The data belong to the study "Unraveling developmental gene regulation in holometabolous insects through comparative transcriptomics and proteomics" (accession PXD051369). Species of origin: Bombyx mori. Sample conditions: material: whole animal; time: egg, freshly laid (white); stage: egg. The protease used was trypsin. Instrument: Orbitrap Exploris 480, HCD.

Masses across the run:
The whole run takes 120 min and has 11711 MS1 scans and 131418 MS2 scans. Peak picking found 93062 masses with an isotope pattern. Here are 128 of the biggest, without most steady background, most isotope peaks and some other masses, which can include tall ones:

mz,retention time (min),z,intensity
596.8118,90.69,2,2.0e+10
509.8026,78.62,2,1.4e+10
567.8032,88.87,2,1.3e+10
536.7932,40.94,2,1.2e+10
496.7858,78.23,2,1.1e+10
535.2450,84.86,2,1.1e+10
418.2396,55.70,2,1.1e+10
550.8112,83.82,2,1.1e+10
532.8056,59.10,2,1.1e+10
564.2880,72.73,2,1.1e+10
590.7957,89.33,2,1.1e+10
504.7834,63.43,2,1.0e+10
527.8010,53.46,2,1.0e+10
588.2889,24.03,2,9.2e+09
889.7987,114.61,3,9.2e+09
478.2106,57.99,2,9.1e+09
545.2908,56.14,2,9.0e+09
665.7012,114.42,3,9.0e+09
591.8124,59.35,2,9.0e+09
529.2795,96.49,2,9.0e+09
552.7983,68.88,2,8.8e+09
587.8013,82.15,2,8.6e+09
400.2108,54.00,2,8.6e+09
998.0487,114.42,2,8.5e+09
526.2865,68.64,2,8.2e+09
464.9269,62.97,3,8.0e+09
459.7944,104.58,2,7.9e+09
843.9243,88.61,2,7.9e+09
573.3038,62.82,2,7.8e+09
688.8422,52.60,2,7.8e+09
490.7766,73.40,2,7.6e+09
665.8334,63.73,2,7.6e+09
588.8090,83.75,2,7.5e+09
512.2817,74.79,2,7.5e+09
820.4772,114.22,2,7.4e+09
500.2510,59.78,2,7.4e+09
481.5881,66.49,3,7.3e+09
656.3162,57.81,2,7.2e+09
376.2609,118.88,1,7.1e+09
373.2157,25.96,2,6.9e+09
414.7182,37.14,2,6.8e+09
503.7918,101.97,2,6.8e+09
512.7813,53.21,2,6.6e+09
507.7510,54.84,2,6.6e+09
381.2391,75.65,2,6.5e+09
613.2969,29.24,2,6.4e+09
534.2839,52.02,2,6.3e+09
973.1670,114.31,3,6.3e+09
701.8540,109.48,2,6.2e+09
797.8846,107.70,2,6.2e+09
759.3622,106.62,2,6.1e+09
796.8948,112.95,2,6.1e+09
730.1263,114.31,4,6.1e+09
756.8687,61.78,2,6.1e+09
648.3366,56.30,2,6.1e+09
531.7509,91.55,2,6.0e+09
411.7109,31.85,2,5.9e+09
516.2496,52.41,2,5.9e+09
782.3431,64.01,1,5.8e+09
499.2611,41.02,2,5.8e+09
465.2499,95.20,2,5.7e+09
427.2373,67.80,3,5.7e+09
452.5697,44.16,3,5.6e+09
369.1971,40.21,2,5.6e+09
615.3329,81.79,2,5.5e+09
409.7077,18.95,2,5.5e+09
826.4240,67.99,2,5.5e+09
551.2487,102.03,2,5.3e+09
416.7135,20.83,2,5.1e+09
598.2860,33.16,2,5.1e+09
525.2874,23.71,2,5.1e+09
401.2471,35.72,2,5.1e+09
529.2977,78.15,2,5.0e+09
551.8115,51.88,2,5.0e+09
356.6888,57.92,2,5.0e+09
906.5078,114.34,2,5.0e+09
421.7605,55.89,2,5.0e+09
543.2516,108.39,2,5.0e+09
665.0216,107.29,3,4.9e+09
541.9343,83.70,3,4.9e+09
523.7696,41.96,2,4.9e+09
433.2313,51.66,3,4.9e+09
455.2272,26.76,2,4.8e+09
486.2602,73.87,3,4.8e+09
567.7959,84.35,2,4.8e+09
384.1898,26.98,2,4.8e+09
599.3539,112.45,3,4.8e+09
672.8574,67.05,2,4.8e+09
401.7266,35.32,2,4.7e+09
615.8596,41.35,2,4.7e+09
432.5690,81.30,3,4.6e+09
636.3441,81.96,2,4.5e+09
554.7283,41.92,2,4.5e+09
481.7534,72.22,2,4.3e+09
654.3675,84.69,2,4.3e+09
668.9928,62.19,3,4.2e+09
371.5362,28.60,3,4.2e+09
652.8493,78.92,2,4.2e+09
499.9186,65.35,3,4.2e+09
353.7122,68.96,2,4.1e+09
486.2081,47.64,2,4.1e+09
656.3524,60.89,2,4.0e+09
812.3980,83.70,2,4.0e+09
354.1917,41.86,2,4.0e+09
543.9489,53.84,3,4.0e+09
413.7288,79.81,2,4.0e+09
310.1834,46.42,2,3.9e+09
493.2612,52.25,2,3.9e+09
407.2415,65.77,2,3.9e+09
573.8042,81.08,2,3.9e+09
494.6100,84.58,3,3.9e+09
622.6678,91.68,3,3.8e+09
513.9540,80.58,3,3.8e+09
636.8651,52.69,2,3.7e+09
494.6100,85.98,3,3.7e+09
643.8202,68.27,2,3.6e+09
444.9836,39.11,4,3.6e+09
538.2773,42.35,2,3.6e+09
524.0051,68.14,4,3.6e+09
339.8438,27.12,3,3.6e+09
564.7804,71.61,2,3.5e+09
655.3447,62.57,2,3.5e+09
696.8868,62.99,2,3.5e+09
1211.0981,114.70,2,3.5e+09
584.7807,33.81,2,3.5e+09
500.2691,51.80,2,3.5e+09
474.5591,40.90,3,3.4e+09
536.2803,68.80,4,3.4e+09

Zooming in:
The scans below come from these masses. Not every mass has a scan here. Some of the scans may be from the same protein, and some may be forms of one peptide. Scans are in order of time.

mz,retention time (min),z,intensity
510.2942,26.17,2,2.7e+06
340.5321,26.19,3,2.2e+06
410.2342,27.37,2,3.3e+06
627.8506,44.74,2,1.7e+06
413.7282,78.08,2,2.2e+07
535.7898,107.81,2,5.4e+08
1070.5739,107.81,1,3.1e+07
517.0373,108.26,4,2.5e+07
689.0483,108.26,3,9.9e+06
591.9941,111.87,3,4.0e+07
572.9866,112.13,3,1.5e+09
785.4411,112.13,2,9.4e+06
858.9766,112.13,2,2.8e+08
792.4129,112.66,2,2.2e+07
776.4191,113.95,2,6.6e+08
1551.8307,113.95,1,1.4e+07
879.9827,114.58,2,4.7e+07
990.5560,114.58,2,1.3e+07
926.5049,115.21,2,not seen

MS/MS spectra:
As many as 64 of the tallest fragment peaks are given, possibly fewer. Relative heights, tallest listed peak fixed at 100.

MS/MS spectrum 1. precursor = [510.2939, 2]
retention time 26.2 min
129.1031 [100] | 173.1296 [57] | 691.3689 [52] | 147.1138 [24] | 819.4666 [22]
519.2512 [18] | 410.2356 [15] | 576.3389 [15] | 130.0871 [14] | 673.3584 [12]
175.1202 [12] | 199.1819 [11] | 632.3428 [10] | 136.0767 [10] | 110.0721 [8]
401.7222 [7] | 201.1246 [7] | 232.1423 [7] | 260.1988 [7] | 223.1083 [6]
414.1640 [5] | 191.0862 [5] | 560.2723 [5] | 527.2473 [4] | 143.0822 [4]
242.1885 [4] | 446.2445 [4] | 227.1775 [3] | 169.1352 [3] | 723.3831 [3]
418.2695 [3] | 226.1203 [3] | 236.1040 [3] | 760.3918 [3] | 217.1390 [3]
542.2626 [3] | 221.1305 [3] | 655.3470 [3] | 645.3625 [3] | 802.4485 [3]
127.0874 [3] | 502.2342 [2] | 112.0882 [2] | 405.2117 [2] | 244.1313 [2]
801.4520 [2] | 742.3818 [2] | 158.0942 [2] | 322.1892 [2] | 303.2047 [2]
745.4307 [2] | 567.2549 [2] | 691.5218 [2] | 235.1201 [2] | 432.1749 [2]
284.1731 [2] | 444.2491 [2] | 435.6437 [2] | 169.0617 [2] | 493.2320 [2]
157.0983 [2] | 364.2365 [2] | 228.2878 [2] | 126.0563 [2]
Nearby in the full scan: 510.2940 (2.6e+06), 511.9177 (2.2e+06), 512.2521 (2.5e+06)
Sequence: SLKDGTGTIK
Conf.: 99%
Peak annotations: 147.1138 y1 +K | 260.1988 y2 +I | 418.2695 y4 +GT | 576.3389 y6 +GT | 691.3689 y7 +D | 819.4666 y8 +K | 410.2356 y8(2+) | 201.1246 b2 +SL | 444.2491 b4 +KD | 760.3918 b8 | 129.1031 y1-18 | 130.0871 y1-17 | 242.1885 y2-18 | 673.3584 y7-18 | 801.4520 y8-18 | 401.7222 y8-17(2+) | 742.3818 b8-18 | 173.1296 a2 | 244.1313 internal-KD | 802.4485 y8-18 isotope

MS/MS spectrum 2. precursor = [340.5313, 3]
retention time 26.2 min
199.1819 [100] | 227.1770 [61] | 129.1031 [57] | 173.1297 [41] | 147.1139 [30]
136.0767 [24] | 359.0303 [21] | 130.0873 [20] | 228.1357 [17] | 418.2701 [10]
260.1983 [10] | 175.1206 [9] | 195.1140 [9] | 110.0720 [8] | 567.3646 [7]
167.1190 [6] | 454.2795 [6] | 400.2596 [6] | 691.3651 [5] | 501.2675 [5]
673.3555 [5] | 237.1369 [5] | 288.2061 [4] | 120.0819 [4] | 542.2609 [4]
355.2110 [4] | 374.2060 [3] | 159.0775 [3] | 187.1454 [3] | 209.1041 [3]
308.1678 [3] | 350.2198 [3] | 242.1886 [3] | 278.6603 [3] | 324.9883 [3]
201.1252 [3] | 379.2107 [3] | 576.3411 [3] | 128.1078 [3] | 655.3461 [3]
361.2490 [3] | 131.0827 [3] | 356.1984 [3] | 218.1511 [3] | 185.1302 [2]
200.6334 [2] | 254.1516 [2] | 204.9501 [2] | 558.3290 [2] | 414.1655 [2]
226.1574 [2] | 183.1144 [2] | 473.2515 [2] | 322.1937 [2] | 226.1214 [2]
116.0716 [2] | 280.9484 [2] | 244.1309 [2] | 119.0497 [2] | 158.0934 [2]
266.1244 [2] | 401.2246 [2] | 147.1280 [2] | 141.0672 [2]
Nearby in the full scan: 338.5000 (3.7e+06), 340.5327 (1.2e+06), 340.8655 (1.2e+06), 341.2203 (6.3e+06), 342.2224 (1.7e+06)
The same neutral mass as scan 1, at another charge and at about the same time. Recurring here: scan 1's b2, y1, y2, y4, y6 and y7.
Sequence: SLKDGTGTIK
Conf.: 99%
Peak annotations: 147.1139 y1 +K | 260.1983 y2 +I | 361.2490 y3 +T | 418.2701 y4 +G | 576.3411 y6 +GT | 691.3651 y7 +D | 201.1252 b2 +SL | 501.2675 b5 +KDG | 129.1031 y1-18 | 130.0873 y1-17 | 242.1886 y2-18 | 400.2596 y4-18 | 200.6334 y4-18(2+) | 558.3290 y6-18 | 673.3555 y7-18 | 401.2246 y8-18(2+) | 183.1144 b2-18 | 173.1297 a2

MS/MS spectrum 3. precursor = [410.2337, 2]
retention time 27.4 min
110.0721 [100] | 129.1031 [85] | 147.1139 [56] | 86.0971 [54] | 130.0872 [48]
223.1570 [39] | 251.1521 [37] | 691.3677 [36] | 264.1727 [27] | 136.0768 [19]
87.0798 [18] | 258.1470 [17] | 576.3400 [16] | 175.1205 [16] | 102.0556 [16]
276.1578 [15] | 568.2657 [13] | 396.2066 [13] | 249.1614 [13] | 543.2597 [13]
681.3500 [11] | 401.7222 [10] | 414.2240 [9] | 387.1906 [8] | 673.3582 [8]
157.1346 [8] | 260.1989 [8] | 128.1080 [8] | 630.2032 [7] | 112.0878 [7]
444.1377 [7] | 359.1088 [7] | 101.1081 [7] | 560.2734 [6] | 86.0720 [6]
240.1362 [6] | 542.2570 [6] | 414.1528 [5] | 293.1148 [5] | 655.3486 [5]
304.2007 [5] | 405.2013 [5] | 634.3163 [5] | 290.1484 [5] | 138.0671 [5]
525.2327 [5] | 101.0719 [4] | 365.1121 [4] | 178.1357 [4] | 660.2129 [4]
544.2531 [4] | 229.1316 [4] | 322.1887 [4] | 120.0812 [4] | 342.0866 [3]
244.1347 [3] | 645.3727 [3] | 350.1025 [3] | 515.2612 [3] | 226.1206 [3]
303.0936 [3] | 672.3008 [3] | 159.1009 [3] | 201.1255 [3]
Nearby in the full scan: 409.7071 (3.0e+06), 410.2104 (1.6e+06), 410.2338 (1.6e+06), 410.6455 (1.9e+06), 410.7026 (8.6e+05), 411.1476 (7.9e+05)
Relative to scan 2, the neutral mass is about 200.12 Da lighter. The peaks in common include scan 2's y1, y2, y6 and y7.
Sequence: KDGTGTIK
Conf.: 95%
Peak annotations: 147.1139 y1 +K | 260.1989 y2 +I | 576.3400 y6 | 691.3677 y7 +D | 560.2734 b6 | 673.3582 b7 +I | 129.1031 y1-18 | 130.0872 y1-17 | 201.1255 y4-17(2+) | 226.1206 b2-18 | 542.2570 b6-18 | 655.3486 b7-18 | 101.1081 a1 | 401.7222 p-17(2+) | 86.0971 immonium L/I

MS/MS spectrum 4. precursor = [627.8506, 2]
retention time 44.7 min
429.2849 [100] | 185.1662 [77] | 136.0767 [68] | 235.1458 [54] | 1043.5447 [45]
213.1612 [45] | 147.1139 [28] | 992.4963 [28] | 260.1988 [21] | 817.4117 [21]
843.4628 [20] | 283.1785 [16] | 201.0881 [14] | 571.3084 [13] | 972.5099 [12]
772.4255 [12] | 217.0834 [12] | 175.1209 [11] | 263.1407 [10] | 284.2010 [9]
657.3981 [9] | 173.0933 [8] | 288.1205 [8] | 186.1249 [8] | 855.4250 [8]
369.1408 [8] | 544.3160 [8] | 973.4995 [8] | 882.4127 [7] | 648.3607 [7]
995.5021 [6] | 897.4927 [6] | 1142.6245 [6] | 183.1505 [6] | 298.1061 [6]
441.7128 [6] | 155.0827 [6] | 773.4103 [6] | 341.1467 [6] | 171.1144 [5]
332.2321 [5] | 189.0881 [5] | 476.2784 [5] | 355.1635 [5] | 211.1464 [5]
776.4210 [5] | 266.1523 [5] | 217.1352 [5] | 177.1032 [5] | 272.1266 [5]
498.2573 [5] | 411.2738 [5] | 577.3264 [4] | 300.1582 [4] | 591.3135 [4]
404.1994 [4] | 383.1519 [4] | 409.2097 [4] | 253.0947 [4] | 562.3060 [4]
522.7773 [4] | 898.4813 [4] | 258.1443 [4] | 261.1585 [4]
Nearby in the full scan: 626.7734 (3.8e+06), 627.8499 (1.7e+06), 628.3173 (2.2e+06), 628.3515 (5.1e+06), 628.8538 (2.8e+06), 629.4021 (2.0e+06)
Sequence: LPFEK(+57.02)AHDIK
Conf.: 20%
Alternatives: LPFEKAH(+57.02)DIK [15%]
Too few site-determining ions to place the modification firmly.
Peak annotations for the first candidate: 147.1139 y1 +K | 260.1988 y2 +I | 897.4927 y7 | 522.7773 y8(2+) +F | 571.3084 y9(2+) +P | 211.1464 b2 +LP | 995.5021 b8 | 498.2573 b8(2+) | 562.3060 y9-18(2+) | 183.1505 a2

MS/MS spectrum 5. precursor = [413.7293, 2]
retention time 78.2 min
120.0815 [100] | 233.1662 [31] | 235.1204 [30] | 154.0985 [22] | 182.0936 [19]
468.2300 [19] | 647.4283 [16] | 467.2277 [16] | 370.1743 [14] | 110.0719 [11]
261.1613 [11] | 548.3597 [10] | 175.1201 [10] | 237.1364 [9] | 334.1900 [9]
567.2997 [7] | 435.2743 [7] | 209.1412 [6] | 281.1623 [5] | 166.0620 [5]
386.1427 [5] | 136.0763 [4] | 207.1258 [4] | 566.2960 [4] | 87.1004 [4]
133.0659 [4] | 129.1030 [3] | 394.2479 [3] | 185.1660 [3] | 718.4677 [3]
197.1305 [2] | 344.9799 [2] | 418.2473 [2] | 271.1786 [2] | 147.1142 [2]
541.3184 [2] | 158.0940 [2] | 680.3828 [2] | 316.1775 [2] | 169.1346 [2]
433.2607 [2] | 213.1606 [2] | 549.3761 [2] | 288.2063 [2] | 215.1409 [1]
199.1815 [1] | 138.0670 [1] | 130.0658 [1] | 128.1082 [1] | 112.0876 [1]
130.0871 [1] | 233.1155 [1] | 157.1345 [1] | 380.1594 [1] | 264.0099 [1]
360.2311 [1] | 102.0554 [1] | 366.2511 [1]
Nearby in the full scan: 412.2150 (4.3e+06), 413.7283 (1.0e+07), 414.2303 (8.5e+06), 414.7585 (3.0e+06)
Sequence: FLVPHVD
Conf.: 25%
Peak annotations: 233.1155 y2 +VD | 370.1743 y3 +H | 467.2277 y4 +P | 566.2960 y5 +V | 261.1613 b2 +FL | 360.2311 b3 +V | 233.1662 a2 | 169.1346 internal-VP-28 | 185.1660 internal-LV-28 | 197.1305 internal-VP | 207.1258 internal-PH-28 | 209.1412 internal-HV-28 | 213.1606 internal-LV | 235.1204 internal-PH | 237.1364 internal-HV | 334.1900 internal-VPH | 433.2607 internal-VPHV | 110.0719 immonium H | 120.0815 immonium F

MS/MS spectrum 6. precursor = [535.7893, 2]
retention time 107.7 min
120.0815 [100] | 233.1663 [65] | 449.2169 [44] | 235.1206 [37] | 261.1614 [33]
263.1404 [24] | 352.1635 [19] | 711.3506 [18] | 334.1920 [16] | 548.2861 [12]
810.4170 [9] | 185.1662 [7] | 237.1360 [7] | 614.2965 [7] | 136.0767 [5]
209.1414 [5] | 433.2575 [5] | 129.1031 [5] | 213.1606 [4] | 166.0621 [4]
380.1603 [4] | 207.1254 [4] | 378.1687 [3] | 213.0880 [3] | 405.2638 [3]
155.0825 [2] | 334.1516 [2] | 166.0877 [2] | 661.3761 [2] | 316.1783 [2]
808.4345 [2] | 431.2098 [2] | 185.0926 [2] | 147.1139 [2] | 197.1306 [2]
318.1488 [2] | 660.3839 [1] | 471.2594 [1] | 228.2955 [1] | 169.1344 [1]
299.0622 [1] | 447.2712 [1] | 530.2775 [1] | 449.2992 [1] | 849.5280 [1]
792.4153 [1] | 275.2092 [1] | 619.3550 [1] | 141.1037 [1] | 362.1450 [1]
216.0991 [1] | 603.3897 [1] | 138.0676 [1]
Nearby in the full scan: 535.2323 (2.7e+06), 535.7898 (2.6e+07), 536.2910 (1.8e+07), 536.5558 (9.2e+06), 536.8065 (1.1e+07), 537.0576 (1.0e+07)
Sequence: FLVPHVDPF
Conf.: 99%
Peak annotations: 166.0877 y1 +F | 263.1404 y2 +P | 378.1687 y3 +D | 614.2965 y5 +HV | 711.3506 y6 +P | 810.4170 y7 +V | 261.1614 b2 +FL | 808.4345 b7 | 792.4153 y7-18 | 233.1663 a2 | 169.1344 internal-VP-28 | 185.0926 internal-DP-28 | 185.1662 internal-LV-28 | 197.1306 internal-VP | 207.1254 internal-PH-28 | 209.1414 internal-HV-28 | 213.0880 internal-DP | 213.1606 internal-LV | 235.1206 internal-PH | 237.1360 internal-HV | 334.1920 internal-VPH | 352.1635 internal-HVD | 433.2575 internal-VPHV | 447.2712 internal-LVPH | 449.2169 internal-PHVD | 120.0815 immonium F

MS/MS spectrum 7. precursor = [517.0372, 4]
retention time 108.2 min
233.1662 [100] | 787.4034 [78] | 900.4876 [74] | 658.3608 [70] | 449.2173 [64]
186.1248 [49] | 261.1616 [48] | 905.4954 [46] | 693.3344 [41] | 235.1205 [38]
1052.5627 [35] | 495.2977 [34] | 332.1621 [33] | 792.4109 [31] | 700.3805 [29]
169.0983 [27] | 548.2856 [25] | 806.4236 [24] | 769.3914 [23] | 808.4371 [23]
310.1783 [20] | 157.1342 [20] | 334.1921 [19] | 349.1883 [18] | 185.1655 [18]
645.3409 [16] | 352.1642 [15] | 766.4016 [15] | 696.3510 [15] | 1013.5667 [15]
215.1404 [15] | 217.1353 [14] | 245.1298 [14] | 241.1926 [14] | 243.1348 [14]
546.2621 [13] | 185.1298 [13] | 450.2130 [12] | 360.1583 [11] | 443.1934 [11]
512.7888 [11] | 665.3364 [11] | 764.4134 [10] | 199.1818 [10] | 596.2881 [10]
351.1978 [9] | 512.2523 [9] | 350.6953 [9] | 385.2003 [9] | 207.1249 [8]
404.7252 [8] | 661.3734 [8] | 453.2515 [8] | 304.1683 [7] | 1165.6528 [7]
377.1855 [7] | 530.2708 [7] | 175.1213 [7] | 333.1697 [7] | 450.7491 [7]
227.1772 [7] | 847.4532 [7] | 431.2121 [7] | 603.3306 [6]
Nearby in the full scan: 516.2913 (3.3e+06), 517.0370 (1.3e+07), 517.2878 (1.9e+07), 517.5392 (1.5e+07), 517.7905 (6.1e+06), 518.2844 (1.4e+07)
Sequence: FLVPHVDPFILEYK(+57.02)YK
Conf.: 85%
Peak annotations: 310.1783 y2 +YK | 495.2977 y3 +K(+57.02) | 658.3608 y4 +Y | 787.4034 y5 +E | 900.4876 y6 +L | 450.7491 y6(2+) | 1013.5667 y7 +I | 261.1616 b2 +FL | 808.4371 b7 | 404.7252 b7(2+) | 905.4954 b8 +P | 453.2515 b8(2+) | 1052.5627 b9 +F | 1165.6528 b10 +I | 769.3914 y5-18 | 385.2003 y5-18(2+) | 233.1662 a2 | 199.1818 internal-IL-28 | 207.1249 internal-PH-28 | 215.1404 internal-LE-28 | 217.1353 internal-PF-28 | 227.1772 internal-IL | 235.1205 internal-PH | 243.1348 internal-LE | 245.1298 internal-PF | 334.1921 internal-VPH | 349.1883 internal-YK(+57.02) | 352.1642 internal-HVD | 360.1583 internal-DPF | 449.2173 internal-PHVD | 512.2523 internal-YK(+57.02)Y

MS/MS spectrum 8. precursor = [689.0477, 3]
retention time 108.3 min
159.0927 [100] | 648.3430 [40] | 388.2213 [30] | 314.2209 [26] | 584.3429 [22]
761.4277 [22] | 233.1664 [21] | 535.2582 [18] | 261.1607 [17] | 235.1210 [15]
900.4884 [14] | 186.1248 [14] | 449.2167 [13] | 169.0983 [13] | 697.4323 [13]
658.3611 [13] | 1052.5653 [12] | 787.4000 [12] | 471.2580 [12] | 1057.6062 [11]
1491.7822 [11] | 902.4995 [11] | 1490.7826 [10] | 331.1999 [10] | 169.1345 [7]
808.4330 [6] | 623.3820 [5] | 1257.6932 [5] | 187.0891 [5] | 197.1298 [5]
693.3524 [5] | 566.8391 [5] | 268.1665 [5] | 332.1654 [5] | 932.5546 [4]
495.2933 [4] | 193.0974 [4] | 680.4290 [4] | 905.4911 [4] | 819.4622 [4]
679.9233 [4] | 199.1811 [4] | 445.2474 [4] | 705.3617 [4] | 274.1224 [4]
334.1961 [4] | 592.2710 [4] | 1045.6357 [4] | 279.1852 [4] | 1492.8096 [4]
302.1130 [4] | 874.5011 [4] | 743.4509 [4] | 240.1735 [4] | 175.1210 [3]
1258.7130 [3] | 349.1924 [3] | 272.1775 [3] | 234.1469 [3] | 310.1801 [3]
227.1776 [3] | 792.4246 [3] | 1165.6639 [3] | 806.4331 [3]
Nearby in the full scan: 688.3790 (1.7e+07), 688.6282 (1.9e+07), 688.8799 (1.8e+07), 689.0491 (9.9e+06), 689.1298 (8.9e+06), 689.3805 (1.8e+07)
The same neutral mass as scan 7, at another charge and at about the same time. The peaks in common include scan 7's b7, b8, b9, y2, y3, y4, y5 and y6.
Sequence: FLVPHVDPFILEYK(+57.02)YK
Conf.: 75%
Alternatives: FLVPHVDPFILEYKYK(+57.02) [10%]
Too few site-determining ions to place the modification firmly.
Peak annotations for the first candidate: 310.1801 y2 +YK | 495.2933 y3 +K(+57.02) | 658.3611 y4 +Y | 787.4000 y5 +E | 900.4884 y6 +L | 1257.6932 y9 +PFI | 261.1607 b2 +FL | 808.4330 b7 | 905.4911 b8 +P | 1052.5653 b9 +F | 233.1664 a2

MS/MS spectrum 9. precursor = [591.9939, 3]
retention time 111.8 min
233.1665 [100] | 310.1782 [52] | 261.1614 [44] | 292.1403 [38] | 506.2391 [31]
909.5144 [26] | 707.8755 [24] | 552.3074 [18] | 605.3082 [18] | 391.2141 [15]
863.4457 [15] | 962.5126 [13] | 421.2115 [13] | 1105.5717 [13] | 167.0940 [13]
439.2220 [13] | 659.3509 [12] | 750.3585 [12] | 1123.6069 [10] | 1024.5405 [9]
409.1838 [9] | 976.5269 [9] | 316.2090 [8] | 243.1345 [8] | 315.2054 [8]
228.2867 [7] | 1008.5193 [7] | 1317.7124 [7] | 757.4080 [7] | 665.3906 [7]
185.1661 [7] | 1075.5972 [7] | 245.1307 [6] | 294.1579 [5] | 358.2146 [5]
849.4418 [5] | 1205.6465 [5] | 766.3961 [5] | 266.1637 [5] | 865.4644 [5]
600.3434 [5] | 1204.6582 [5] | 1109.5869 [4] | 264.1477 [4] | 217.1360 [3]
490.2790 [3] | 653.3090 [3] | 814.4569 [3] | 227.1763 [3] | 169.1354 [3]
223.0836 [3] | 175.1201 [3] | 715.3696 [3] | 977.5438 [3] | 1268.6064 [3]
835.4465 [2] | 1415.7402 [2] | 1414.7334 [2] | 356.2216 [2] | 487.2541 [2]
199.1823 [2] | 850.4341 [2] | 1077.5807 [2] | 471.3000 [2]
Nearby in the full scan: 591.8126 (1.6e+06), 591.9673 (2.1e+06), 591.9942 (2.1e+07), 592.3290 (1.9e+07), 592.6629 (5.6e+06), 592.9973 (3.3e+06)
Sequence: FLVPH(+57.02)VDPFILEYK
Conf.: 90%
Peak annotations: 310.1782 y2 +YK | 439.2220 y3 +E | 552.3074 y4 +L | 665.3906 y5 +I | 909.5144 y7 +PF | 1024.5405 y8 +D | 1123.6069 y9 +V | 659.3509 y10(2+) +H(+57.02) | 1414.7334 y11 +P | 707.8755 y11(2+) | 757.4080 y12(2+) +V | 261.1614 b2 +FL | 865.4644 b7 | 962.5126 b8 +P | 1109.5869 b9 +F | 421.2115 y3-18 | 1204.6582 b10-18 | 233.1665 a2 | 199.1823 internal-IL-28 | 217.1360 internal-PF-28 | 227.1763 internal-IL | 243.1345 internal-LE | 245.1307 internal-PF | 264.1477 internal-PH(+57.02)-28 | 266.1637 internal-H(+57.02)V-28 | 292.1403 internal-PH(+57.02) | 294.1579 internal-H(+57.02)V | 356.2216 internal-ILE | 358.2146 internal-PFI | 391.2141 internal-VPH(+57.02) | 409.1838 internal-H(+57.02)VD | 471.3000 internal-PFIL | 490.2790 internal-VPH(+57.02)V | 506.2391 internal-PH(+57.02)VD | 600.3434 internal-PFILE | 750.3585 internal-PH(+57.02)VDPF | 1415.7402 y11 isotope

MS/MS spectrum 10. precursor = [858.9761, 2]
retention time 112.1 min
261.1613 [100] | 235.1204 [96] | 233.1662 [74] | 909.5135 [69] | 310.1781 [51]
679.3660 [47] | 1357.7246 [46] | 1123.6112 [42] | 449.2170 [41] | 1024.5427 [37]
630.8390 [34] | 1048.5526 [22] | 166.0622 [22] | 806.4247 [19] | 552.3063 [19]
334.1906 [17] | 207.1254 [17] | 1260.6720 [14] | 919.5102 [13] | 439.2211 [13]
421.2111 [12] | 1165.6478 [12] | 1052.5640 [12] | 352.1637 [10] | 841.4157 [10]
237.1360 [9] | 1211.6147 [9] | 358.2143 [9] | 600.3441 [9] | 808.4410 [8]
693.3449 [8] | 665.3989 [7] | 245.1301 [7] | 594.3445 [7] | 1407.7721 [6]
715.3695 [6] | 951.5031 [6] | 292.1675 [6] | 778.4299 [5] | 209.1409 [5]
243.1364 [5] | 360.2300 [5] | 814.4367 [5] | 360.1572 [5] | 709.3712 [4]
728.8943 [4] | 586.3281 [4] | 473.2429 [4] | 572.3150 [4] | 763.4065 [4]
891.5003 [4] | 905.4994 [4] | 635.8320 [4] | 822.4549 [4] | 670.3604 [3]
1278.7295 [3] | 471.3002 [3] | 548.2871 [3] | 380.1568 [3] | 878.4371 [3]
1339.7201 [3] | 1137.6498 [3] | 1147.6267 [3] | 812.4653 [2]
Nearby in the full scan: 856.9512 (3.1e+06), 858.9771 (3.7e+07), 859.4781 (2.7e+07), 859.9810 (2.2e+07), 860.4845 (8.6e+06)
Relative to scan 9, this peptide measures about 57.02 Da lighter. Recurring here: that scan's b2, y2, y3, y4, y7, y8 and y9. Shifted by that mass, divided by the ion's charge: that scan's b7 to 808.4410, b8 to 905.4994, b9 to 1052.5640, y10(2+) to 630.8390, y11 to 1357.7246.
Sequence: FLVPHVDPFILEYK
Conf.: 99%
Peak annotations: 310.1781 y2 +YK | 439.2211 y3 +E | 552.3063 y4 +L | 812.4653 y6 +FI | 909.5135 y7 +P | 1024.5427 y8 +D | 1123.6112 y9 +V | 1260.6720 y10 +H | 630.8390 y10(2+) | 1357.7246 y11 +P | 679.3660 y11(2+) | 728.8943 y12(2+) +V | 261.1613 b2 +FL | 360.2300 b3 +V | 594.3445 b5 +PH | 808.4410 b7 +VD | 905.4994 b8 +P | 1052.5640 b9 +F | 1165.6478 b10 +I | 1278.7295 b11 +L | 1407.7721 b12 +E | 292.1675 y2-18 | 421.2111 y3-18 | 891.5003 y7-18 | 1339.7201 y11-18 | 670.3604 y11-18(2+) | 233.1662 a2 | 1137.6498 a10 | 207.1254 internal-PH-28 | 209.1409 internal-HV-28 | 235.1204 internal-PH | 237.1360 internal-HV | 243.1364 internal-LE | 245.1301 internal-PF | 334.1906 internal-VPH | 352.1637 internal-HVD | 358.2143 internal-PFI | 360.1572 internal-DPF | 449.2170 internal-PHVD | 471.3002 internal-PFIL | 473.2429 internal-DPFI | 600.3441 internal-PFILE | 693.3449 internal-PHVDPF | 763.4065 internal-PFILEY

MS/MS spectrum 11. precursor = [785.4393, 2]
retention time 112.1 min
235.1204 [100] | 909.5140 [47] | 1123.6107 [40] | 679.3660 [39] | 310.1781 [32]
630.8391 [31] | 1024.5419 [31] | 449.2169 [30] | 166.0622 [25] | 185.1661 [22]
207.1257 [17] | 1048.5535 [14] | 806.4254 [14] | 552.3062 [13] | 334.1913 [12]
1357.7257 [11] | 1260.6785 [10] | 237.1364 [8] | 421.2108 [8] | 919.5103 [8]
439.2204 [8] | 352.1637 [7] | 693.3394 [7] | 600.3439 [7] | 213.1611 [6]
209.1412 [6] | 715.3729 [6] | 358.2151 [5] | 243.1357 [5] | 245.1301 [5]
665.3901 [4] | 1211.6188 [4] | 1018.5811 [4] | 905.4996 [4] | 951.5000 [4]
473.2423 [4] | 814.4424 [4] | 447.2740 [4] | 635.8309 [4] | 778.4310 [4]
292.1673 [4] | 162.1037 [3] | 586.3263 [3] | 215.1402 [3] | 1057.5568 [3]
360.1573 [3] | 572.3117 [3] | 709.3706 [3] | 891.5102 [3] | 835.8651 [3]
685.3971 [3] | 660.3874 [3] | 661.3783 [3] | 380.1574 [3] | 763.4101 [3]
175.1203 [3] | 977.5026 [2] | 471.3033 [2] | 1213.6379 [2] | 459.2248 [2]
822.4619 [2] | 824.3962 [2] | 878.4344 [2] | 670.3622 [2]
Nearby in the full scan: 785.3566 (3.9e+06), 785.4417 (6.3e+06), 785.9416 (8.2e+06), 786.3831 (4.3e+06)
Against scan 10, this peptide measures about 147.07 Da lighter. The two peak together, so the shorter may have broken off the longer in the ion source. Shared peaks include scan 10's y4, y7, y8, y9, y10, y10(2+), y11 and y11(2+). Moved by the same mass: that scan's b3 to 213.1611 (b2 here), b5 to 447.2740 (b4 here), b9 to 905.4996 (b8 here), b10 to 1018.5811 (b9 here), y6 to 665.3901 (y5 here).
Sequence: LVPHVDPFILEYK
Conf.: 99%
Peak annotations: 310.1781 y2 +YK | 439.2204 y3 +E | 552.3062 y4 +L | 665.3901 y5 +I | 909.5140 y7 +PF | 1024.5419 y8 +D | 1123.6107 y9 +V | 1260.6785 y10 +H | 630.8391 y10(2+) | 1357.7257 y11 +P | 679.3660 y11(2+) | 213.1611 b2 +LV | 447.2740 b4 +PH | 905.4996 b8 | 1018.5811 b9 +I | 292.1673 y2-18 | 421.2108 y3-18 | 891.5102 y7-18 | 670.3622 y11-18(2+) | 185.1661 a2 | 207.1257 internal-PH-28 | 209.1412 internal-HV-28 | 215.1402 internal-LE-28 | 235.1204 internal-PH | 237.1364 internal-HV | 243.1357 internal-LE | 245.1301 internal-PF | 334.1913 internal-VPH | 352.1637 internal-HVD | 358.2151 internal-PFI | 360.1573 internal-DPF | 449.2169 internal-PHVD | 459.2248 internal-VDPF | 471.3033 internal-PFIL | 473.2423 internal-DPFI | 600.3439 internal-PFILE | 693.3394 internal-PHVDPF | 763.4101 internal-PFILEY

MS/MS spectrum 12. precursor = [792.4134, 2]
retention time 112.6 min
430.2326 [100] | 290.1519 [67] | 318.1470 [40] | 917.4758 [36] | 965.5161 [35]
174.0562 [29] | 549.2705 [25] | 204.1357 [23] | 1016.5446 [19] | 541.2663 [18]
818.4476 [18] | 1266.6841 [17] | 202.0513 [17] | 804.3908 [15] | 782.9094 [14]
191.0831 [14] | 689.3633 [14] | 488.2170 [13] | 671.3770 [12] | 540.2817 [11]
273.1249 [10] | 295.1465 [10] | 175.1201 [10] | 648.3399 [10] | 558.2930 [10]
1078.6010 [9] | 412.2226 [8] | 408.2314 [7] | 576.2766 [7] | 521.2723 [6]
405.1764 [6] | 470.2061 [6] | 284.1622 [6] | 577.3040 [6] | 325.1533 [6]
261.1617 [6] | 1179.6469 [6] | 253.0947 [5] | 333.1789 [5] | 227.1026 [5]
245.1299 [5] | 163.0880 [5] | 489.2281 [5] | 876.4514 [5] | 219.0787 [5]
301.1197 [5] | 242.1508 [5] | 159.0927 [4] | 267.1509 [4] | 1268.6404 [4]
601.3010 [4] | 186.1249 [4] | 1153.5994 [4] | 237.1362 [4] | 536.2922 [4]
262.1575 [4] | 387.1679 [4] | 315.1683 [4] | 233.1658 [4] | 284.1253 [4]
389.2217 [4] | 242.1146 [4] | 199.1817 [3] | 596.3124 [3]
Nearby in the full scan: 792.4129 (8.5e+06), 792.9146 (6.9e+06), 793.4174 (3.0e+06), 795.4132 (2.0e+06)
Sequence: W(+31.99)VSTIFFLQPEGK
Conf.: 90%
Peak annotations: 204.1357 y2 +GK | 333.1789 y3 +E | 430.2326 y4 +P | 558.2930 y5 +Q | 671.3770 y6 +L | 818.4476 y7 +F | 965.5161 y8 +F | 1078.6010 y9 +I | 1179.6469 y10 +T | 1266.6841 y11 +S | 318.1470 b2 +W(+31.99)V | 405.1764 b3 +S | 186.1249 y2-18 | 315.1683 y3-18 | 412.2226 y4-18 | 540.2817 y5-18 | 541.2663 y5-17 | 387.1679 b3-18 | 488.2170 b4-18 | 601.3010 b5-18 | 191.0831 a1 | 290.1519 a2 | 227.1026 internal-PE | 233.1658 internal-IF-28 | 242.1508 internal-LQ | 261.1617 internal-IF | 267.1509 internal-FF-28 | 284.1253 internal-PEG | 295.1465 internal-FF | 389.2217 internal-FLQ | 408.2314 internal-IFF | 536.2922 internal-FFLQ | 159.0927 immonium W

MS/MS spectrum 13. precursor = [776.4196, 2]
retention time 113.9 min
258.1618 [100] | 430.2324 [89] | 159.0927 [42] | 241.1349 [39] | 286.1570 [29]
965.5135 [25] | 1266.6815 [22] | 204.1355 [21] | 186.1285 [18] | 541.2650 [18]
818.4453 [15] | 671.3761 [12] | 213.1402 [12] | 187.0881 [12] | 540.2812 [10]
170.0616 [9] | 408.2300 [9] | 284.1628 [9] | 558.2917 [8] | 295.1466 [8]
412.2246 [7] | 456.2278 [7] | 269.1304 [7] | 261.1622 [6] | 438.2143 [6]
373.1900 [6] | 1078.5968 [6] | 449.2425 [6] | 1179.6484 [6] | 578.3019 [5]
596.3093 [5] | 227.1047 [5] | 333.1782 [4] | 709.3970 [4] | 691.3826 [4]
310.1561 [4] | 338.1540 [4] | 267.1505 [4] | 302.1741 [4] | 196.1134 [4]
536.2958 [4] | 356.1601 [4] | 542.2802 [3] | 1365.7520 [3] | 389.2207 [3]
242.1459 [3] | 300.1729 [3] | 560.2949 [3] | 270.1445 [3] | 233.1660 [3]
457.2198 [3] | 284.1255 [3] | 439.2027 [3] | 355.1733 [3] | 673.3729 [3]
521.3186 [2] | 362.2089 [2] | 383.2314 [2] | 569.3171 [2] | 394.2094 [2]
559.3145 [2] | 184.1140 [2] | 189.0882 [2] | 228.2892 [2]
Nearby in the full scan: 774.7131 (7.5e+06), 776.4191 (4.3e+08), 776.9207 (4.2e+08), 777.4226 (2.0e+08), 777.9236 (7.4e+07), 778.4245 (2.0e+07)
Relative to scan 12, the neutral mass is about 31.99 Da lighter. Recurring here: scan 12's y4, y5, y6, y7, y8, y9, y10 and y11. Shifted by that mass: scan 12's b2 to 286.1570, b3 to 373.1900.
Sequence: WVSTIFFLQPEGK
Conf.: 99%
Peak annotations: 204.1355 y2 +GK | 333.1782 y3 +E | 430.2324 y4 +P | 558.2917 y5 +Q | 671.3761 y6 +L | 818.4453 y7 +F | 965.5135 y8 +F | 1078.5968 y9 +I | 1179.6484 y10 +T | 1266.6815 y11 +S | 1365.7520 y12 +V | 286.1570 b2 +WV | 373.1900 b3 +S | 412.2246 y4-18 | 540.2812 y5-18 | 541.2650 y5-17 | 456.2278 b4-18 | 569.3171 b5-18 | 258.1618 a2 | 189.0882 internal-ST | 227.1047 internal-PE | 233.1660 internal-IF-28 | 261.1622 internal-IF | 267.1505 internal-FF-28 | 284.1255 internal-PEG | 284.1628 internal-STI-18 | 295.1466 internal-FF | 302.1741 internal-STI | 362.2089 internal-TIF | 389.2207 internal-FLQ | 408.2300 internal-IFF | 449.2425 internal-STIF | 521.3186 internal-IFFL | 159.0927 immonium W

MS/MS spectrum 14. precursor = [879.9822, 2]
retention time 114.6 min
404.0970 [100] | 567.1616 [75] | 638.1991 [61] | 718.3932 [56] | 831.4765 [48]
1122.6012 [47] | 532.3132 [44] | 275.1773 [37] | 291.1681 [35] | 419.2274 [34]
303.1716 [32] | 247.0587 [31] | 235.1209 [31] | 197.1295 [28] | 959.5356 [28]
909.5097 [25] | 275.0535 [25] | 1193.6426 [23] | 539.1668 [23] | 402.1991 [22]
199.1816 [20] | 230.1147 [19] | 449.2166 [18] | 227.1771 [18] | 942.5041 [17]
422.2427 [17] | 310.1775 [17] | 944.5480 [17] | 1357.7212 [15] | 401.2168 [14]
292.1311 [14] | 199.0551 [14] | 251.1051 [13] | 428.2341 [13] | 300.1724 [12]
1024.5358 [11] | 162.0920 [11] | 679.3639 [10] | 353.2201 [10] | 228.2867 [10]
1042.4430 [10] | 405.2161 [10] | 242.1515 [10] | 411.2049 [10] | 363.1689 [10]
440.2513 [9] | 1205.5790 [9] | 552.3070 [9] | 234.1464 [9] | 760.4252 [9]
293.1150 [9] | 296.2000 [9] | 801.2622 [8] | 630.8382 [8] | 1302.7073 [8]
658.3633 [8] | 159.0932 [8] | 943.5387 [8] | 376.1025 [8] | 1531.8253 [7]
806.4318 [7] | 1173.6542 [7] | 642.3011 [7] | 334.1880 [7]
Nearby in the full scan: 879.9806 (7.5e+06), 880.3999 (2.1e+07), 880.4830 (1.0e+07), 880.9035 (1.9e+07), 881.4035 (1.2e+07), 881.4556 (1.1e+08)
Sequence: (+42.01)-FLVPHVDPFILEYK
Conf.: 35%
Peak annotations: 310.1775 y2 +YK | 552.3070 y4 +LE | 909.5097 y7 +PFI | 1024.5358 y8 +D | 630.8382 y10(2+) +HV | 1357.7212 y11 +P | 679.3639 y11(2+) | 303.1716 b2 +(+42.01)-FL | 162.0920 a1 | 275.1773 a2

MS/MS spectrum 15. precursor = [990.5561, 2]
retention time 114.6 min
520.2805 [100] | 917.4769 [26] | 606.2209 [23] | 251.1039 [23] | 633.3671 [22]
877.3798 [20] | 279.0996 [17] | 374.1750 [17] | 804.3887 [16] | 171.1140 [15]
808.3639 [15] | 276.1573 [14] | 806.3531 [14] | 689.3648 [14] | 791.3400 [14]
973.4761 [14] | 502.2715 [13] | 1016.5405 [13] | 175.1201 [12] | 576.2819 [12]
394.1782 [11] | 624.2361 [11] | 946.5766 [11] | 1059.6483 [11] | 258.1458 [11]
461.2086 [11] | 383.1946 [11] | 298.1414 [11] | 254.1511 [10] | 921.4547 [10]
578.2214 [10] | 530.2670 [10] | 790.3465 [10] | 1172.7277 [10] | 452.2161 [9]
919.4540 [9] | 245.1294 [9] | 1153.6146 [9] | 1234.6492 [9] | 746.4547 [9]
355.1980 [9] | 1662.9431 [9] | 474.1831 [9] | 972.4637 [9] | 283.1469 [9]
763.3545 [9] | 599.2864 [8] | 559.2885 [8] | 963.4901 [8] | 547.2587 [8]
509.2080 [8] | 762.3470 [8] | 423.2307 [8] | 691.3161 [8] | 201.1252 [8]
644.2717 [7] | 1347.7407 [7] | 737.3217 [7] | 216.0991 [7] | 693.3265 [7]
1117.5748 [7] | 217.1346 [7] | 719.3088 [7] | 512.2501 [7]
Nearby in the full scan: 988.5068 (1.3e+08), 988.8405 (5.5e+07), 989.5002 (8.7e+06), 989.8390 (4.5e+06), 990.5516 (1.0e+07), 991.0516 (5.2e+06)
Sequence: (+42.01)-KFNDNFILTVILPFEK
Conf.: 90%
Peak annotations: 276.1573 y2 +EK | 423.2307 y3 +F | 520.2805 y4 +P | 633.3671 y5 +L | 746.4547 y6 +I | 946.5766 y8 +TV | 1059.6483 y9 +L | 1172.7277 y10 +I | 1662.9431 y14 | 171.1140 b1 +(+42.01)-K | 547.2587 b4 +FND | 808.3639 b6 +NF | 921.4547 b7 +I | 1234.6492 b10 +LTV | 1347.7407 b11 +I | 917.4769 b15(2+) | 258.1458 y2-18 | 502.2715 y4-18 | 644.2717 b5-17 | 790.3465 b6-18 | 791.3400 b6-17 | 1016.5405 b8-18 | 1117.5748 b9-18 | 559.2885 b9-18(2+) | 201.1252 internal-TV | 217.1346 internal-PF-28 | 245.1294 internal-PF | 374.1750 internal-PFE

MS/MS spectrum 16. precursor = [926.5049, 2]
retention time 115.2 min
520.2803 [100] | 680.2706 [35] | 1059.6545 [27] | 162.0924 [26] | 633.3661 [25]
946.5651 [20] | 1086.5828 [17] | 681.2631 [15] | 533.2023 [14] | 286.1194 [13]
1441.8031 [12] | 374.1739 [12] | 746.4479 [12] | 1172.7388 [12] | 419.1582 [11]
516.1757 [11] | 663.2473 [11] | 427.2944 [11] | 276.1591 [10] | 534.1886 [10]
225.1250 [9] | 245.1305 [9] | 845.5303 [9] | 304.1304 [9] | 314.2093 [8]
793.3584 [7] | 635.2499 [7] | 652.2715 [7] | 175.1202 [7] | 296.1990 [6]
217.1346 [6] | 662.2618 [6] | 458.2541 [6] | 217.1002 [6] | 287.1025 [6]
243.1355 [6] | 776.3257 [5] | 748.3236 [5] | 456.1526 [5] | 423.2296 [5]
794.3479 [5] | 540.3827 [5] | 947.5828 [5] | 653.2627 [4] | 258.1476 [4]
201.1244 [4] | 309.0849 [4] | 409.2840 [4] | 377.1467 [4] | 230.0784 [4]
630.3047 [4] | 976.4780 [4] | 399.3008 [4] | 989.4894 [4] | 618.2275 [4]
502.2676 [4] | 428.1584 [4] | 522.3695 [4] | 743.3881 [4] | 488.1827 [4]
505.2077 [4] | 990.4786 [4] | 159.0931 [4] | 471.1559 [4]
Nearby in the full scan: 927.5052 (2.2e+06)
Against scan 15, this peptide measures about 128.10 Da lighter. Shared peaks include scan 15's y2, y3, y4, y5, y6, y8, y9 and y10. Shifted by that mass: that scan's b4 to 419.1582 (b3 here), b6 to 680.2706 (b5 here), b7 to 793.3584 (b6 here).
Sequence: (+42.01)-FNDNFILTVILPFEK
Conf.: 75%
Peak annotations: 276.1591 y2 +EK | 423.2296 y3 +F | 520.2803 y4 +P | 633.3661 y5 +L | 746.4479 y6 +I | 845.5303 y7 +V | 946.5651 y8 +T | 1059.6545 y9 +L | 1172.7388 y10 +I | 304.1304 b2 +(+42.01)-FN | 419.1582 b3 +D | 533.2023 b4 +N | 680.2706 b5 +F | 793.3584 b6 +I | 258.1476 y2-18 | 502.2676 y4-18 | 286.1194 b2-18 | 287.1025 b2-17 | 516.1757 b4-17 | 662.2618 b5-18 | 663.2473 b5-17 | 776.3257 b6-17 | 989.4894 b8-18 | 990.4786 b8-17 | 162.0924 a1 | 505.2077 a4 | 201.1244 internal-TV | 217.1346 internal-PF-28 | 230.0784 internal-ND | 245.1305 internal-PF | 296.1990 internal-LTV-18 | 314.2093 internal-LTV | 374.1739 internal-PFE | 377.1467 internal-DNF | 427.2944 internal-ILTV

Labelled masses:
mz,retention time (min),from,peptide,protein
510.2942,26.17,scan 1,SLKDGTGTIK,Apolipophorins (A0A8R2AKU9)
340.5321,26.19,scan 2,SLKDGTGTIK,Apolipophorins (A0A8R2AKU9)
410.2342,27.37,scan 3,KDGTGTIK,Apolipophorins (A0A8R2AKU9)
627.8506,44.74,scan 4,LPFEK(+57.02)AHDIK (only a guess),"Apolipophorins (A0A8R2AKU9), if the peptide is right"
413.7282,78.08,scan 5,FLVPHVD (only a guess),"Apolipophorins (A0A8R2AKU9), if the peptide is right"
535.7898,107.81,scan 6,FLVPHVDPF,Apolipophorins (A0A8R2AKU9)
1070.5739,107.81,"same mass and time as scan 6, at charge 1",FLVPHVDPF,Apolipophorins (A0A8R2AKU9)
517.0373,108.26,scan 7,FLVPHVDPFILEYK(+57.02)YK,Apolipophorins (A0A8R2AKU9)
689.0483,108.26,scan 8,FLVPHVDPFILEYK(+57.02)YK (site uncertain),Apolipophorins (A0A8R2AKU9)
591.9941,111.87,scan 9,FLVPH(+57.02)VDPFILEYK,Apolipophorins (A0A8R2AKU9)
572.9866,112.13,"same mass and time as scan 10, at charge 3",FLVPHVDPFILEYK,Apolipophorins (A0A8R2AKU9)
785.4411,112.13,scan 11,LVPHVDPFILEYK,Apolipophorins (A0A8R2AKU9)
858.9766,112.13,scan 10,FLVPHVDPFILEYK,Apolipophorins (A0A8R2AKU9)
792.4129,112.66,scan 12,W(+31.99)VSTIFFLQPEGK,Apolipophorins (A0A8R2AKU9)
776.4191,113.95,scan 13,WVSTIFFLQPEGK,Apolipophorins (A0A8R2AKU9)
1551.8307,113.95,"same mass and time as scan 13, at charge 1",WVSTIFFLQPEGK,Apolipophorins (A0A8R2AKU9)
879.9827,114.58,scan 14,(+42.01)-FLVPHVDPFILEYK (only a guess),"Apolipophorins (A0A8R2AKU9), if the peptide is right"
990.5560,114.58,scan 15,(+42.01)-KFNDNFILTVILPFEK,Apolipophorins (A0A8R2AKU9)
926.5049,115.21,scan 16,(+42.01)-FNDNFILTVILPFEK (uncertain),"Apolipophorins (A0A8R2AKU9), if the peptide is right"

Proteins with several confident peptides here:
- Scans 1, 2, 3, 6, 7, 8, 9, 10, 11, 12, 13 and 15: 8 peptides of Apolipophorins (A0A8R2AKU9). These scans cover residues 1700-1715, 1721-1733 and 1760-1785 of its 3314 residues. Scans 4, 5, 14 and 16 may belong here too.